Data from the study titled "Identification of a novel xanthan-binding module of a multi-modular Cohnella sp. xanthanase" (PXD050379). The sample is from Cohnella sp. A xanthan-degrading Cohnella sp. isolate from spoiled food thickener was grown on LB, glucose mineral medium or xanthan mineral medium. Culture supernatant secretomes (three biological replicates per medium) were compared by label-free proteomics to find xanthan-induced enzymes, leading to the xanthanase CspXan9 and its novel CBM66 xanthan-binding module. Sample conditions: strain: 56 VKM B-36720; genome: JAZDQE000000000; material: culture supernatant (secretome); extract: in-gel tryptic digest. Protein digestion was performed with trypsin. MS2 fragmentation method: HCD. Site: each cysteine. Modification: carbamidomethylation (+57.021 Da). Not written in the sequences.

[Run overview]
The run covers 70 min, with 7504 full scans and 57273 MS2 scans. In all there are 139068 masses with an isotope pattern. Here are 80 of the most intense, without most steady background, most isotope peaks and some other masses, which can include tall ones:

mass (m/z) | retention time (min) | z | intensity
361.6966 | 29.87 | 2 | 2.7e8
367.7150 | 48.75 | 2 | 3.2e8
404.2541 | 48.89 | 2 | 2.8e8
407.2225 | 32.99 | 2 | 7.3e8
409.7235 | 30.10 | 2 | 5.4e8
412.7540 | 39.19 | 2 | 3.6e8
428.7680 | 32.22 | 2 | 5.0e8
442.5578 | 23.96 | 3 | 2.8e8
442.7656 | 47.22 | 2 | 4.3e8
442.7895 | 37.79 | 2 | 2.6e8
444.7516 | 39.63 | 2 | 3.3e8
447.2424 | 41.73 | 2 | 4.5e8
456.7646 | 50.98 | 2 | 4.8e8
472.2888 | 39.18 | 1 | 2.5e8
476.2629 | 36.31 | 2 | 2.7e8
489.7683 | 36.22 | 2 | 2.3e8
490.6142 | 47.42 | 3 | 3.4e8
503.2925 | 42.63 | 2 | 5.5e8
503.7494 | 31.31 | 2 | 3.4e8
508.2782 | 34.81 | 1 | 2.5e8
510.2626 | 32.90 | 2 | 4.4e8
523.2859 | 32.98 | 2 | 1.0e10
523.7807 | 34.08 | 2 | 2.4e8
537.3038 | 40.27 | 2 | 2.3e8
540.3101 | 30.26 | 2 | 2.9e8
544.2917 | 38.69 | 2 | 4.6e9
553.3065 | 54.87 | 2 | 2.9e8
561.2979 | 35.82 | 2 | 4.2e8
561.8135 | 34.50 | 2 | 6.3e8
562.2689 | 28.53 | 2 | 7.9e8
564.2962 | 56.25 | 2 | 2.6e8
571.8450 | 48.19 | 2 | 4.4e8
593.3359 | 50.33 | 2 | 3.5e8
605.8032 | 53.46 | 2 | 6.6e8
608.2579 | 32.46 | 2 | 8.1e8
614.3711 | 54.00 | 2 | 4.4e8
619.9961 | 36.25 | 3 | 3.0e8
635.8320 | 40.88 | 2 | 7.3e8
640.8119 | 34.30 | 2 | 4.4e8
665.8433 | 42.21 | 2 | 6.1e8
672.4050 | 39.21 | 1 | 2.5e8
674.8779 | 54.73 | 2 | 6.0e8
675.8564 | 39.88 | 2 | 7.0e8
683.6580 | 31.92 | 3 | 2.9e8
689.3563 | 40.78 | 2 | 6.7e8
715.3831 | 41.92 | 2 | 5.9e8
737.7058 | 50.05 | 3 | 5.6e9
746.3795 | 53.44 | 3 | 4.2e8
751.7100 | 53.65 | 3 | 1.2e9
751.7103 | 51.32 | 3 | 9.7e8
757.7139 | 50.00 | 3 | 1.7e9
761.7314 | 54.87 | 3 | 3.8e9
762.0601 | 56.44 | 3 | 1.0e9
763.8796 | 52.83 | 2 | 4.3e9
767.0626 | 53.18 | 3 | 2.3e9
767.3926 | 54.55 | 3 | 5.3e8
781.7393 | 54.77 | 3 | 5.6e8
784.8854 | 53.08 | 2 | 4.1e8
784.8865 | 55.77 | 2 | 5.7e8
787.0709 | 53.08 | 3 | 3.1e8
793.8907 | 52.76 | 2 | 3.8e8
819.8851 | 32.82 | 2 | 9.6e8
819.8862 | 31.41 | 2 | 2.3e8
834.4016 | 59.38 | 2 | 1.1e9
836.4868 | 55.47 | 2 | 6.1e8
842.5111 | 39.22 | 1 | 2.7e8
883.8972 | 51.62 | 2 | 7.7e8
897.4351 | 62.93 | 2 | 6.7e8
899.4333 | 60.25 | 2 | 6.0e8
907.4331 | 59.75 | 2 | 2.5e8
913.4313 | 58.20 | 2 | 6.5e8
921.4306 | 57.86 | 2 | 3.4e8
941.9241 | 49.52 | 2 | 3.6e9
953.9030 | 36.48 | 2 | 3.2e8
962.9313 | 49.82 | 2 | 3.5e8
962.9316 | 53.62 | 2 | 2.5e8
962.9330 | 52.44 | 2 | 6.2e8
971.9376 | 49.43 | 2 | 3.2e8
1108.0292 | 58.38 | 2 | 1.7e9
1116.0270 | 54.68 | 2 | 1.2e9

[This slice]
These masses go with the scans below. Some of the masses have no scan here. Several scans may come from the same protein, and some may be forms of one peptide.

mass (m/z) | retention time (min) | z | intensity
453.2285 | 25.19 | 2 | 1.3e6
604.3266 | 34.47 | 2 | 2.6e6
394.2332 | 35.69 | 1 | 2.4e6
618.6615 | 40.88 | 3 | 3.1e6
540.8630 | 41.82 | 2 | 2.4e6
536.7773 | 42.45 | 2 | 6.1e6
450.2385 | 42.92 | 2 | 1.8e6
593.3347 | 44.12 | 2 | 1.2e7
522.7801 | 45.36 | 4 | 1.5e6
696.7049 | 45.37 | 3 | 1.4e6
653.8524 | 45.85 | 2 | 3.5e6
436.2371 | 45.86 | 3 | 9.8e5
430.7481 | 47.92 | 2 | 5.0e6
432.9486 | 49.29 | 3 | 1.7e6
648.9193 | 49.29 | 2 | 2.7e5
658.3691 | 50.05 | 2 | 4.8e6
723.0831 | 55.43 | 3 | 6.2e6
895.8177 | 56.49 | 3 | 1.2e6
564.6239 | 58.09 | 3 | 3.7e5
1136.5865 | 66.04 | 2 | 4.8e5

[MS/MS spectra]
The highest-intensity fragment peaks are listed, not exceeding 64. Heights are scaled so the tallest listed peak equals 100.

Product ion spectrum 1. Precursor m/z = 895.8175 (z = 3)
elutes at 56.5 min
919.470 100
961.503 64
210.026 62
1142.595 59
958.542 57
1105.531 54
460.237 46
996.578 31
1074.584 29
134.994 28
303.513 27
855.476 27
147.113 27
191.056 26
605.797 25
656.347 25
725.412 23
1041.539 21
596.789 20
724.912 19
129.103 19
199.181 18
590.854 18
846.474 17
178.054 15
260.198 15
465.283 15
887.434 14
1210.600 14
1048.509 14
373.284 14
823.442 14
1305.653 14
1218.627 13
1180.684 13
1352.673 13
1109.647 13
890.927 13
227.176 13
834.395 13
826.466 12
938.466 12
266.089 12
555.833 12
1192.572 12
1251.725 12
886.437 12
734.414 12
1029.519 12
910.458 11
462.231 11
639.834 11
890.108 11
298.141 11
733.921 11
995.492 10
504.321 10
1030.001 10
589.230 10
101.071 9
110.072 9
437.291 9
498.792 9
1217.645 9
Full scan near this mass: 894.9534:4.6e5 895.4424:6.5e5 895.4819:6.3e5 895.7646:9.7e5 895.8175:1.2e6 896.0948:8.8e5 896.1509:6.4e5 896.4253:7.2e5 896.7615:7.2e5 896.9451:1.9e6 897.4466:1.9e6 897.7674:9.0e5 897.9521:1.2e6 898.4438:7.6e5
Top hit: KVEIGEAVGIIAAQSIGEPGTQLTM(+15.99)R via the M+1 peak - 0.60; KVEIGEAVGIIAAQSIGEP(+15.99)GTQLTMR via the M+1 peak - 0.30
These differ only in where the modification sits.
From: DNA-directed RNA polymerase subunit beta' (rpoC, A0ABT6T964, Cohnella hashimotonis)
Assigned peaks (best match): y8 919.47, y8(2+) 460.24, y9 1048.51, y10 1105.53, y11 1218.63, y12 1305.65, b8 826.47, b10 996.58, b10(2+) 498.79, b11 1109.65, b12 1180.68, b12(2+) 590.85, b13 1251.73, b15(2+) 733.92, y8-64 855.48, y10-64 1041.54, b15-18(2+) 724.91, b15-17(2+) 725.41, imm. Q 101.07

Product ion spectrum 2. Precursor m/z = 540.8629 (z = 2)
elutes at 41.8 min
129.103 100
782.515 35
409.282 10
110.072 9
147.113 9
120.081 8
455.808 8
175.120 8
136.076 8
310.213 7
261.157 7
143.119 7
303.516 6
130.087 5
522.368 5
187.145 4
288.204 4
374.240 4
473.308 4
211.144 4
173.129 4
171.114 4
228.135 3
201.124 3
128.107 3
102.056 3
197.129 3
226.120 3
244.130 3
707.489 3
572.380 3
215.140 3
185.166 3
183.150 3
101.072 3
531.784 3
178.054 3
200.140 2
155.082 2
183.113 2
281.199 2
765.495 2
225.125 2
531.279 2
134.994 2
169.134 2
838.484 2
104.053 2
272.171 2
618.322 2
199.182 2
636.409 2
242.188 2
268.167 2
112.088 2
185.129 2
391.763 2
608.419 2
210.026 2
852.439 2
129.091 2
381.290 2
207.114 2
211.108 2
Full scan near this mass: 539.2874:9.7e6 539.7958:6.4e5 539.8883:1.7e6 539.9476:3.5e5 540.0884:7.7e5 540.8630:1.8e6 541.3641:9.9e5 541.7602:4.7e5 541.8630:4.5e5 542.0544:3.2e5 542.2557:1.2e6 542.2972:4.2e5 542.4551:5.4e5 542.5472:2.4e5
Top hit: VVIPVKALNK - 0.50
From: DNA-directed RNA polymerase subunit beta' (rpoC, A0ABT6T964, Cohnella hashimotonis), if the peptide is right
Assigned peaks: y1 147.11, y2 261.16, y3 374.24, b4 409.28, b7 707.49, y1-18 129.10, y1-17 130.09, y2-17 244.13, b6-17(2+) 310.21, a4 381.29

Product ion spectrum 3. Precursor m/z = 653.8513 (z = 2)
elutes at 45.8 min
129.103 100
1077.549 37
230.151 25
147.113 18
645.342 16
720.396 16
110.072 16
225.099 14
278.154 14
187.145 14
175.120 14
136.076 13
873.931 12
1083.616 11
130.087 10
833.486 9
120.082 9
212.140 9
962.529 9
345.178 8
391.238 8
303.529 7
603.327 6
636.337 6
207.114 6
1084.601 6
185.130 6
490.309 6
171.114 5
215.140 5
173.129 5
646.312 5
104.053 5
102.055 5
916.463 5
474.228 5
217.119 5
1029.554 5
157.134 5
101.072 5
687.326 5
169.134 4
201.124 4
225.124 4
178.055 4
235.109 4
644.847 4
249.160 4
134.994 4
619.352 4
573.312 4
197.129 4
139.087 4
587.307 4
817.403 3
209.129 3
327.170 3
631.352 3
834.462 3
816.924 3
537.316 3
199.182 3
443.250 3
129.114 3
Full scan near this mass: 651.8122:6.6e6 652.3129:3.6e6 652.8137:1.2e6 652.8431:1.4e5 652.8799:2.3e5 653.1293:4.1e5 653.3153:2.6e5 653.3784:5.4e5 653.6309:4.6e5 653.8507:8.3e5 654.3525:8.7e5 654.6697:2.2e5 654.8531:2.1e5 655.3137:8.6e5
Top hit: TKDEITEVLMK - 0.99
From: DNA-directed RNA polymerase subunit beta' (rpoC, A0ABT6T964, Cohnella hashimotonis)
Assigned peaks: y1 147.11, y2 278.15, y3 391.24, y4 490.31, y5 619.35, y6 720.40, y7 833.49, y8 962.53, y9 1077.55, y10(2+) 603.33, b2 230.15, b3 345.18, b4 474.23, b5 587.31, b7 817.40, b8 916.46, b9 1029.55, y1-18 129.10, y1-17 130.09, b2-18 212.14, b3-18 327.17, precursor-18(2+) 644.85, precursor-17(2+) 645.34, int IT-28 187.15, int IT-18 197.13, int IT 215.14, int ITEV 443.25, imm. E 102.06, imm. M 104.05

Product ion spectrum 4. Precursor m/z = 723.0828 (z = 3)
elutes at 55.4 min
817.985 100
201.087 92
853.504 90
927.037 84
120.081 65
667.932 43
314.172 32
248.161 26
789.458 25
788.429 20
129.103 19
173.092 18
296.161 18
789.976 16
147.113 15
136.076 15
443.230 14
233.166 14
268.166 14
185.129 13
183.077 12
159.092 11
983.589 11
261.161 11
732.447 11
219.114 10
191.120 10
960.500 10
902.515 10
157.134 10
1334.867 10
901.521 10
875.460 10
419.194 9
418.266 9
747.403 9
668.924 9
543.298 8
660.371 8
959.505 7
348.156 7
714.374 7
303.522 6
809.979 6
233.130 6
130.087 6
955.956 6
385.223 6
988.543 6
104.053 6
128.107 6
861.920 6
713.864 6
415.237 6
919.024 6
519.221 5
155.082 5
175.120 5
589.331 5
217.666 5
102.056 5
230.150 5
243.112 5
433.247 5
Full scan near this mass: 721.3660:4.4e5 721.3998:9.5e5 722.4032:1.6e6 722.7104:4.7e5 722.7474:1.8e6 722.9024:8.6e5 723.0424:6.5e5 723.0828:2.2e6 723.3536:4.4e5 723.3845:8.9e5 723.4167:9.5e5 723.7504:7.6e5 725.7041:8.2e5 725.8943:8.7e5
Top hit: EAIFAGNEPAVARPVLLGITK via the M+1 peak - 0.99
From: DNA-directed RNA polymerase subunit beta' (rpoC, A0ABT6T964, Cohnella hashimotonis)
Assigned peaks: y1 147.11, y2 248.16, y4 418.27, y13(2+) 667.93, y14(2+) 732.45, y16(2+) 817.99, y17(2+) 853.50, y18(2+) 927.04, b2 201.09, b3 314.17, y1-18 129.10, y1-17 130.09, y2-18 230.15, b2-18 183.08, b3-18 296.16, b4-18 443.23, a1 102.06, a2 173.09, int AI-28 157.13, int AI 185.13, int FA-28 191.12, int FA 219.11, int IF-28 233.17, int AGN 243.11, int IF 261.16, int PAV 268.17, imm. F 120.08

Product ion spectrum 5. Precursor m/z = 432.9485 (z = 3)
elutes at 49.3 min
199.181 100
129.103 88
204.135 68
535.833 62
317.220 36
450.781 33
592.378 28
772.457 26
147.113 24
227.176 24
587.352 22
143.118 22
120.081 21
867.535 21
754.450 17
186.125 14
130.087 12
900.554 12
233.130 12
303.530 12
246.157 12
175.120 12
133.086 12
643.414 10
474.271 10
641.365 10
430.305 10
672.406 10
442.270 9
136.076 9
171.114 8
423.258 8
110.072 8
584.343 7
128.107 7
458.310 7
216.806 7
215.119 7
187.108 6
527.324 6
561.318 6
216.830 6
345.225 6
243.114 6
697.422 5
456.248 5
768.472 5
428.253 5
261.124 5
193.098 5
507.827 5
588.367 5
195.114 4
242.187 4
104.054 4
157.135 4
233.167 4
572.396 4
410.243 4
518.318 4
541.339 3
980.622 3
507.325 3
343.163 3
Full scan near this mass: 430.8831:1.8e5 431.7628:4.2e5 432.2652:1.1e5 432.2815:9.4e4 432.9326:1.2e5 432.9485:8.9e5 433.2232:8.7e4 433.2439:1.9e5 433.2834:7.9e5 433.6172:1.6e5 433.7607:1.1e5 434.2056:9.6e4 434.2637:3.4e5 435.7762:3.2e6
Top hit: LLGLKENVIIGK - 0.99
From: DNA-directed RNA polymerase subunit beta' (rpoC, A0ABT6T964, Cohnella hashimotonis)
Assigned peaks: y1 147.11, y2 204.14, y3 317.22, y4 430.31, y6 643.41, y7 772.46, y8 900.55, y8(2+) 450.78, y9(2+) 507.33, y10(2+) 535.83, y11(2+) 592.38, b2 227.18, b7 768.47, b8 867.54, b9 980.62, y1-18 129.10, y1-17 130.09, y2-18 186.13, y2-17 187.11, y7-18 754.45, y8-17(2+) 442.27, y10-17(2+) 527.32, a2 199.18, int LG-28 143.12, int LG 171.11, int LK 242.19, int ENV 343.16, int GLKE 428.25, int ENVI 456.25

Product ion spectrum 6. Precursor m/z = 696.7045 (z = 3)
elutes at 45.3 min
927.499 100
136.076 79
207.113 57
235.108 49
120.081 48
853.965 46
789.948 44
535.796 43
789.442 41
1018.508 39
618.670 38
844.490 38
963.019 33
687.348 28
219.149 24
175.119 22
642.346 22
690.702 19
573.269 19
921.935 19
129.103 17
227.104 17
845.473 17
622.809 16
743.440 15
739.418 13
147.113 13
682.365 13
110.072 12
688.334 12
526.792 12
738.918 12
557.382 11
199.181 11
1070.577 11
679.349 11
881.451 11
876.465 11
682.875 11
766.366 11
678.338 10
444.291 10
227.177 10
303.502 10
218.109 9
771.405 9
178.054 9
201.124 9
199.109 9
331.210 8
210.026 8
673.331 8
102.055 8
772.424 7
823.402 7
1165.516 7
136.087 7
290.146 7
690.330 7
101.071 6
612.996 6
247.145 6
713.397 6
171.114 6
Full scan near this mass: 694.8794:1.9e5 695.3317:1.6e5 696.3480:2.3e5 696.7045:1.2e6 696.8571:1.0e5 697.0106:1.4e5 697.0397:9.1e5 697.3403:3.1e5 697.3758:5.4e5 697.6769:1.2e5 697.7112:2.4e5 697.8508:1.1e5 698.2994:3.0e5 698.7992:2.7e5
Top hit: YAFETIRHPETGEIIVGR - 0.99
From: DNA-directed RNA polymerase subunit beta' (rpoC, A0ABT6T964, Cohnella hashimotonis)
Assigned peaks: y1 175.12, y3 331.21, y4 444.29, y5 557.38, y7 743.44, y8 844.49, y10 1070.58, y10(2+) 535.80, y13(2+) 738.92, y14(2+) 789.44, y15(2+) 853.97, y16(2+) 927.50, y16(3+) 618.67, y17(2+) 963.02, y17(3+) 642.35, b2 235.11, b7 881.45, b8 1018.51, b10(2+) 622.81, b11(2+) 673.33, b13(2+) 766.37, y10-18(2+) 526.79, a2 207.11, precursor-18(3+) 690.70, int PE-28 199.11, int II-28 199.18, int PE 227.10, int II 227.18, imm. E 102.06, imm. H 110.07, imm. F 120.08, imm. Y 136.08, y13(2+) M+1 739.42, y14(2+) M+1 789.95

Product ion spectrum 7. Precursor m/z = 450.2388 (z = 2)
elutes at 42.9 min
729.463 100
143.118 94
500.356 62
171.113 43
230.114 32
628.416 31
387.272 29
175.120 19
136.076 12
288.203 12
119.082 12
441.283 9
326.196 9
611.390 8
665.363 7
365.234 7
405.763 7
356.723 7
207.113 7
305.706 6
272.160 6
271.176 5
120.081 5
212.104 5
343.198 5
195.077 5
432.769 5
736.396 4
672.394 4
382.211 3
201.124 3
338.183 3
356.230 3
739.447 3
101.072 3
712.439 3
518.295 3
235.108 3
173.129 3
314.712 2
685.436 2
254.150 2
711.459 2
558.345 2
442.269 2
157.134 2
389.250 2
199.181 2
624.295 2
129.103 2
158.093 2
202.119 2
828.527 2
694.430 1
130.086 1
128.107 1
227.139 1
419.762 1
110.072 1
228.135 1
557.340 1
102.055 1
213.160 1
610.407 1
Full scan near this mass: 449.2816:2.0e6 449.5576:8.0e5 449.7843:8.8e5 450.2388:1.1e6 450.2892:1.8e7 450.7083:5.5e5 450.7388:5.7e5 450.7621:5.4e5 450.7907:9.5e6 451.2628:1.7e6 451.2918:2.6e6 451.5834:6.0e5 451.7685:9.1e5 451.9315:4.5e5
Top hit: YAFETIR - 0.90
From: DNA-directed RNA polymerase subunit beta' (rpoC, A0ABT6T964, Cohnella hashimotonis)
Assigned peaks: y1 175.12, y2 288.20, y3 389.25, y4 518.30, y5 665.36, y6 736.40, b2 235.11, y1-17 158.09, y2-17 271.18, a2 207.11, imm. E 102.06, imm. F 120.08, imm. Y 136.08

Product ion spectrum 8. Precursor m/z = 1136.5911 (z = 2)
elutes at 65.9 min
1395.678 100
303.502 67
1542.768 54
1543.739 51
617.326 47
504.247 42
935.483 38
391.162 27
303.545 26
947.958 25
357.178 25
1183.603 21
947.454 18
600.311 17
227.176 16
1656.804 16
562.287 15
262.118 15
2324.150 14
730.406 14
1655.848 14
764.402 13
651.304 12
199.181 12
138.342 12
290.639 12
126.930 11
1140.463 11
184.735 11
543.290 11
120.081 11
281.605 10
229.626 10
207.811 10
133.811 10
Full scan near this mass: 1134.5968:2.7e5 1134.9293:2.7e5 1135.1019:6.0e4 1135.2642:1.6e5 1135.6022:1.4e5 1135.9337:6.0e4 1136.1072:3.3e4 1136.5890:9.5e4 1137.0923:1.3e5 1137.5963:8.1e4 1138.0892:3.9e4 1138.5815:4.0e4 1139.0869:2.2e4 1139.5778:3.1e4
Top hit: IIFNEIFPDTFPYINEATK - 0.90
From: DNA-directed RNA polymerase subunit beta' (rpoC, A0ABT6T964, Cohnella hashimotonis)
Assigned peaks: y5 562.29, y8 935.48, y10 1183.60, y12 1395.68, y13 1542.77, y14 1655.85, b2 227.18, b5 617.33, b6 730.41, b5-17 600.31, a2 199.18, int FN 262.12, int NEI 357.18, int FNE 391.16, int IFNE 504.25, imm. F 120.08

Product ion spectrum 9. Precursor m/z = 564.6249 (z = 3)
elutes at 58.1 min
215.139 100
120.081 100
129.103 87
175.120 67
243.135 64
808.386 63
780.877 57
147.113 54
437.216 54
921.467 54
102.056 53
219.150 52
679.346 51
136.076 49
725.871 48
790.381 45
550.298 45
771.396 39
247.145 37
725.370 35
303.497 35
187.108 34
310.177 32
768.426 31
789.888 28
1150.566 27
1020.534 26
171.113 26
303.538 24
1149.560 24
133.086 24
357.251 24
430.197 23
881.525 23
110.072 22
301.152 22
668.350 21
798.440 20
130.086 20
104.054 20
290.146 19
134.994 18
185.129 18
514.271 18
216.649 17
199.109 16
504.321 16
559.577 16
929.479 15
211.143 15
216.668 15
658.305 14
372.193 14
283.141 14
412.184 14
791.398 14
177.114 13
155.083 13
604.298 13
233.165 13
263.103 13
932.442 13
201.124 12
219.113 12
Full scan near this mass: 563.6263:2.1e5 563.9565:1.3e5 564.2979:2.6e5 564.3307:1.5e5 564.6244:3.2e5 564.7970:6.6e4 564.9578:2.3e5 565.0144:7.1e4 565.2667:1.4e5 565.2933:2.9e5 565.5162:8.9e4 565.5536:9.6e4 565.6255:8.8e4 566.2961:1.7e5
Top hit: IEDGKEVIEELFDR - 0.99
From: DNA-directed RNA polymerase subunit beta' (rpoC, A0ABT6T964, Cohnella hashimotonis)
Assigned peaks: y1 175.12, y2 290.15, y3 437.22, y3(2+) 219.11, y4 550.30, y5 679.35, y6 808.39, y7 921.47, y8 1020.53, y9 1149.56, y12(2+) 725.37, y13(2+) 789.89, b2 243.14, b7 771.40, y6-18 790.38, y13-18(2+) 780.88, a2 215.14, int FD 263.10, int DGK 301.15, int EDGK 430.20, imm. E 102.06, imm. F 120.08, y12(2+) M+1 725.87, y9 M+1 1150.57

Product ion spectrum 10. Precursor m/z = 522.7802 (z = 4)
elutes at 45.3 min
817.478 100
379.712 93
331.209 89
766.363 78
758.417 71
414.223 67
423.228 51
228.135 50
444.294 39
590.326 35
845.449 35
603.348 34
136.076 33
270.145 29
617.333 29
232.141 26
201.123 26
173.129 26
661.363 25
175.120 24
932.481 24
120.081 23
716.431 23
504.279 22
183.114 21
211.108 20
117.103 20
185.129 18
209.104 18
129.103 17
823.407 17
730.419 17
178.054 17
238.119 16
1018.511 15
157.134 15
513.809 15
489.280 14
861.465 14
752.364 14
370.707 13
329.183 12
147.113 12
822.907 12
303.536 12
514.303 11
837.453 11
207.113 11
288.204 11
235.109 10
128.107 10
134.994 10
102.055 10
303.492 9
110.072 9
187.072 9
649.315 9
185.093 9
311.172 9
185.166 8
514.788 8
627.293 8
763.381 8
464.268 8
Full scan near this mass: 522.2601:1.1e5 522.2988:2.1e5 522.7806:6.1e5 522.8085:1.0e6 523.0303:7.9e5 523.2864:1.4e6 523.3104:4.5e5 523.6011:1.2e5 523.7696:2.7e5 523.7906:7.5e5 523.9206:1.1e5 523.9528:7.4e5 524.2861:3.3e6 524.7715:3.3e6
The same neutral mass as scan 6, in a different charge state and at about the same time. Recurring here: that scan's b2, b8, b13(2+), y1, y3 and y4.
Top hit: YAFETIRHPETGEIIVGR - 0.90
From: DNA-directed RNA polymerase subunit beta' (rpoC, A0ABT6T964, Cohnella hashimotonis)
Assigned peaks: y1 175.12, y2 232.14, y3 331.21, y4 444.29, b2 235.11, b8 1018.51, b13(2+) 766.36, b14(2+) 822.91, y15-17(2+) 845.45, a2 207.11, imm. E 102.06, imm. H 110.07, imm. F 120.08, imm. Y 136.08, b14(2+) M+1 823.41
Looks chimeric with: LSSPATLNSR [z=2] - b2 201.12, y4 489.28, y5 590.33, y6 661.36, y7 758.42, y9 932.48

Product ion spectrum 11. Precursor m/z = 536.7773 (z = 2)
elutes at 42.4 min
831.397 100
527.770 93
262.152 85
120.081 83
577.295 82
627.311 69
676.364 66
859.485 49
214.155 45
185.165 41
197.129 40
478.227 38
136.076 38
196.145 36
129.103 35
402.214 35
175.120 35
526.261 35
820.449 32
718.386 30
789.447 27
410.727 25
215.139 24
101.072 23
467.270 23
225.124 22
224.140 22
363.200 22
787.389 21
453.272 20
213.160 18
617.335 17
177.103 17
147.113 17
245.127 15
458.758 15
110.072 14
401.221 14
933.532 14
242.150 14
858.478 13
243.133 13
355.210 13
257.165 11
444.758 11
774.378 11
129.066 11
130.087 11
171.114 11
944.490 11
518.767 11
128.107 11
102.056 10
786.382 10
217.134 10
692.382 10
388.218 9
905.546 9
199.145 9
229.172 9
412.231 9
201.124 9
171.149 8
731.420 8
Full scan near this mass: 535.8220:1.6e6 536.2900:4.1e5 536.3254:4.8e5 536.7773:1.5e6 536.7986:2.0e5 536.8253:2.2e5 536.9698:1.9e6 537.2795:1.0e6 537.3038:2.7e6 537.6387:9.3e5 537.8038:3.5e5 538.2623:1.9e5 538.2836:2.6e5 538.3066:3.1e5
Top hit: QLGFTYSTR - 0.99
From: DNA-directed RNA polymerase subunit beta' (rpoC, A0ABT6T964, Cohnella hashimotonis)
Assigned peaks: y1 175.12, y3 363.20, y4 526.26, y5 627.31, y6 774.38, y7 831.40, y8 944.49, b2 242.15, b2-18 224.14, b2-17 225.12, a1 101.07, a2 214.16, precursor-18(2+) 527.77, imm. F 120.08, imm. Y 136.08

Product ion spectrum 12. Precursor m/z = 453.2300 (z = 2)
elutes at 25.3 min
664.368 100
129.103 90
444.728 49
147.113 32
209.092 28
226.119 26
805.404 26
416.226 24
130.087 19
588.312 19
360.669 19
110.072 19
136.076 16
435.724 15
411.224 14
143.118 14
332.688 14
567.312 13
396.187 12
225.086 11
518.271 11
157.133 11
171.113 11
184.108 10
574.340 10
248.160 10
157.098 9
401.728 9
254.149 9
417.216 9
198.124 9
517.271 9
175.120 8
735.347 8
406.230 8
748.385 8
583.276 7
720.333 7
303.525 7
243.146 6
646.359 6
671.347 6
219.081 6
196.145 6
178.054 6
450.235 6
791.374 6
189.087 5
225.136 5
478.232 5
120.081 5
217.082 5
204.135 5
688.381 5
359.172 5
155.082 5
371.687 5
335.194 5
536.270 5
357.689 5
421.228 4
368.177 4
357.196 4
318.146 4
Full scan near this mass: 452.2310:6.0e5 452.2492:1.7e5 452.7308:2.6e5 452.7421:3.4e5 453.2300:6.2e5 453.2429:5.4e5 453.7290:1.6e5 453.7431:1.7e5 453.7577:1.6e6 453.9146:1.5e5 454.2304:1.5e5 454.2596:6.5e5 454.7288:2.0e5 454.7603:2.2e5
Top hit: GLM(+15.99)ATPSGR - 0.90
From: DNA-directed RNA polymerase subunit beta' (rpoC, A0ABT6T964, Cohnella hashimotonis)
Assigned peaks: y1 175.12, y4 416.23, y5 517.27, y6 588.31, y7 735.35, y7(2+) 368.18, b2 171.11, b3 318.15, y7-64 671.35, y7-18(2+) 359.17, b3-64 254.15, a2 143.12, precursor-64(2+) 421.23

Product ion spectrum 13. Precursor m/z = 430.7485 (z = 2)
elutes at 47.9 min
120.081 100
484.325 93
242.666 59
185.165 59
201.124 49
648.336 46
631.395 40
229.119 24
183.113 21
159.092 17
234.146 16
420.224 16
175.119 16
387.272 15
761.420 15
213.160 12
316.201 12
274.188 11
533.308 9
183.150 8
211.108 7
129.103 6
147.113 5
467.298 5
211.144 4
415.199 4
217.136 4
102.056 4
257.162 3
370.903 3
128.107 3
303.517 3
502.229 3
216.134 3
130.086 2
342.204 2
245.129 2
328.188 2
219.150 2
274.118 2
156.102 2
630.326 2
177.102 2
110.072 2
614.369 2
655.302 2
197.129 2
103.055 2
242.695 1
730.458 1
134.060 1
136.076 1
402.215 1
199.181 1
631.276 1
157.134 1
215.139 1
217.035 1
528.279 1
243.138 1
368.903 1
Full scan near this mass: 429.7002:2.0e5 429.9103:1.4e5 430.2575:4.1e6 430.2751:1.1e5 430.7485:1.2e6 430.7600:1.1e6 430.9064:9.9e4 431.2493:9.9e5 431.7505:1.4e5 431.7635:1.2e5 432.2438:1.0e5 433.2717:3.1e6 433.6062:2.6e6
Top hit: VIDIWSK - 0.99
From: DNA-directed RNA polymerase subunit beta' (rpoC, A0ABT6T964, Cohnella hashimotonis)
Assigned peaks: y1 147.11, y2 234.15, y3 420.22, y4 533.31, y5 648.34, y6 761.42, b2 213.16, b3 328.19, y1-18 129.10, y1-17 130.09, y2-18 216.13, y3-18 402.22, y5-18 630.33, a2 185.17, int IDI 342.20, int DIW 415.20, int DIWS 502.23, int IDIW 528.28, imm. W 159.09

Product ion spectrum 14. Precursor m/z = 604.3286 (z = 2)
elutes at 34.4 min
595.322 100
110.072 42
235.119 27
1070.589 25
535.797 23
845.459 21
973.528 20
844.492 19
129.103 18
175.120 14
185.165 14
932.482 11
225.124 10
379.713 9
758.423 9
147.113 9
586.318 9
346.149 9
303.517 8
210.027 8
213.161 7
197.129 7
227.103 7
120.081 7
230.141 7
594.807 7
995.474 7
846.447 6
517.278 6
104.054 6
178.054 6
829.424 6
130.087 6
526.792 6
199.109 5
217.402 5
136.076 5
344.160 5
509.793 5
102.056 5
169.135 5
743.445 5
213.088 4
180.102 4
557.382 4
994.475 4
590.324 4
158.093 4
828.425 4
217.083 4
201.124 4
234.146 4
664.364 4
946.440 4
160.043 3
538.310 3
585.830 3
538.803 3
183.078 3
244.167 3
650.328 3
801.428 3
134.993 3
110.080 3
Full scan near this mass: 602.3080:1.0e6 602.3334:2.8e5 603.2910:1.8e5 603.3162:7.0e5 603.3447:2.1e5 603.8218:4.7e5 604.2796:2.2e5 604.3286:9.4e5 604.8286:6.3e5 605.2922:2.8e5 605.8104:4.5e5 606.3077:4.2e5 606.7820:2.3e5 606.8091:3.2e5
Against scan 6, the neutral mass is about 880.45 Da lighter. Shared peaks include scan 6's y1, y5, y7, y8, y10 and y10(2+).
Top hit: HPETGEIIVGR - 0.99
From: DNA-directed RNA polymerase subunit beta' (rpoC, A0ABT6T964, Cohnella hashimotonis)
Assigned peaks: y1 175.12, y5 557.38, y7 743.45, y8 844.49, y9 973.53, y10 1070.59, y10(2+) 535.80, b2 235.12, y1-17 158.09, y10-18(2+) 526.79, b3-18 346.15, precursor-18(2+) 595.32, int IV-28 185.17, int PE-28 199.11, int IV 213.16, int PE 227.10, imm. E 102.06, imm. H 110.07

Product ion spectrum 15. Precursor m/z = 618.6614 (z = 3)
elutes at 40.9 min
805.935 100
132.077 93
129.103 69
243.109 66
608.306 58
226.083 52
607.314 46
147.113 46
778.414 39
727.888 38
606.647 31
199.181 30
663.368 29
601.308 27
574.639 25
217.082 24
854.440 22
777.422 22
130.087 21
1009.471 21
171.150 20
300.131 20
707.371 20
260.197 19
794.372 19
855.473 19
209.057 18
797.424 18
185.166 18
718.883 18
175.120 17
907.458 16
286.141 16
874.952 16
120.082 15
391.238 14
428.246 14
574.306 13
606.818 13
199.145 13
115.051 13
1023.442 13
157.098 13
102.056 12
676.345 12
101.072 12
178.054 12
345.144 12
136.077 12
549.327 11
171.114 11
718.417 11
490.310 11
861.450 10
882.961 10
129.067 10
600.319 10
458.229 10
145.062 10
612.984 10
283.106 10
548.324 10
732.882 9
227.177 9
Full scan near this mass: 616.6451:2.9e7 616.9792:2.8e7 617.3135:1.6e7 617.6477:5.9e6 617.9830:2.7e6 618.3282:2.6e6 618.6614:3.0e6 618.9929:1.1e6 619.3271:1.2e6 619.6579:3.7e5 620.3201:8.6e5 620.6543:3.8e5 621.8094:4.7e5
Top hit: NQGVEINDKHVEVMIK via the M+1 peak - 0.99
From: DNA-directed RNA polymerase subunit beta' (rpoC, A0ABT6T964, Cohnella hashimotonis)
Assigned peaks: y1 147.11, y2 260.20, y3 391.24, y4 490.31, y6 718.42, y7 855.47, y7(2+) 428.25, y11(2+) 663.37, y12(2+) 727.89, y13(2+) 777.42, y14(2+) 805.94, b2 243.11, b3 300.13, y1-18 129.10, y1-17 130.09, y12-18(2+) 718.88, y14-17(2+) 797.42, y15-17(2+) 861.45, b2-17 226.08, b3-17 283.11, int GVE 286.14, imm. Q 101.07, imm. E 102.06

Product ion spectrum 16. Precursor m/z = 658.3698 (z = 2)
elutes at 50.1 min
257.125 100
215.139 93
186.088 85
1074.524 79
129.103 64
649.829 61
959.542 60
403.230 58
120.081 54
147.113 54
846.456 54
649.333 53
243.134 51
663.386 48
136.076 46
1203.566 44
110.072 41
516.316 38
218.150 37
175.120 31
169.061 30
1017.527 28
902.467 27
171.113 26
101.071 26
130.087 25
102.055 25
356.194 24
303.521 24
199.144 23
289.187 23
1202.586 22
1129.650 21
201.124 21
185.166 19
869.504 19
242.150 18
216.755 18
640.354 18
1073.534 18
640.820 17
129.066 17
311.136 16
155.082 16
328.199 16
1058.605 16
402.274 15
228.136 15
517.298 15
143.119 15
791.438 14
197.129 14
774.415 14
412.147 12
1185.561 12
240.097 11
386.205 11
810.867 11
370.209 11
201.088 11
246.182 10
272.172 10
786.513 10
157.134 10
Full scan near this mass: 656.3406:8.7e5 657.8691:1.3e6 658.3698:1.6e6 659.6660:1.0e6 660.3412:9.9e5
Top hit: GQAVISEIDGVVK via the M+1 peak - 0.99
From: DNA-directed RNA polymerase subunit beta' (rpoC, A0ABT6T964, Cohnella hashimotonis)
Assigned peaks: y1 147.11, y2 246.18, y4 402.27, y5 517.30, y8 846.46, y9 959.54, y10 1058.61, y11 1129.65, b2 186.09, b3 257.13, b4 356.19, y1-18 129.10, y1-17 130.09, b2-17 169.06, b3-17 240.10, a4 328.20, imm. Q 101.07, imm. E 102.06

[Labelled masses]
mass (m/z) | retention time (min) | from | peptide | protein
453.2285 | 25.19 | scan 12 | GLM(+15.99)ATPSGR | rpoC
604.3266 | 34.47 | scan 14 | HPETGEIIVGR | rpoC
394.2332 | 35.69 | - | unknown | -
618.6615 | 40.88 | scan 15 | NQGVEINDKHVEVMIK via the M+1 peak | rpoC
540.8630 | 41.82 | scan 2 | VVIPVKALNK (only a guess) | rpoC, if the peptide is right
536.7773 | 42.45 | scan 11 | QLGFTYSTR | rpoC
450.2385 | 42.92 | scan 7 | YAFETIR | rpoC
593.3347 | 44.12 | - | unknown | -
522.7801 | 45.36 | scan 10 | YAFETIRHPETGEIIVGR | rpoC
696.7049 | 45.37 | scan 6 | YAFETIRHPETGEIIVGR | rpoC
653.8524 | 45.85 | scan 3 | TKDEITEVLMK | rpoC
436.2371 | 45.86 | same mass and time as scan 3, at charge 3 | TKDEITEVLMK | rpoC
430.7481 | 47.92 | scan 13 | VIDIWSK | rpoC
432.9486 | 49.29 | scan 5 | LLGLKENVIIGK | rpoC
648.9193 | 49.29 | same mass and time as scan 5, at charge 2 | LLGLKENVIIGK | rpoC
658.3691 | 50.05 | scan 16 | GQAVISEIDGVVK via the M+1 peak | rpoC
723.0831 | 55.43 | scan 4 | EAIFAGNEPAVARPVLLGITK via the M+1 peak | rpoC
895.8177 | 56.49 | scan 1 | KVEIGEAVGIIAAQSIGEPGTQLTM(+15.99)R via the M+1 peak (site uncertain) | rpoC
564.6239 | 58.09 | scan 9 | IEDGKEVIEELFDR | rpoC
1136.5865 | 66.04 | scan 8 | IIFNEIFPDTFPYINEATK | rpoC

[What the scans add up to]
- Scans 1, 3, 4, 5, 6, 7, 8, 9, 10, 11, 12, 13, 14, 15 and 16: 14 peptides of DNA-directed RNA polymerase subunit beta' (rpoC, A0ABT6T964, Cohnella hashimotonis). These scans cover residues 565-583, 646-654, 702-719, 750-758, 830-843, 848-865, 913-938, 968-980, 1057-1072, 1105-1125 and 1158-1169 of its 1205 residues. Scan 2 may belong here too.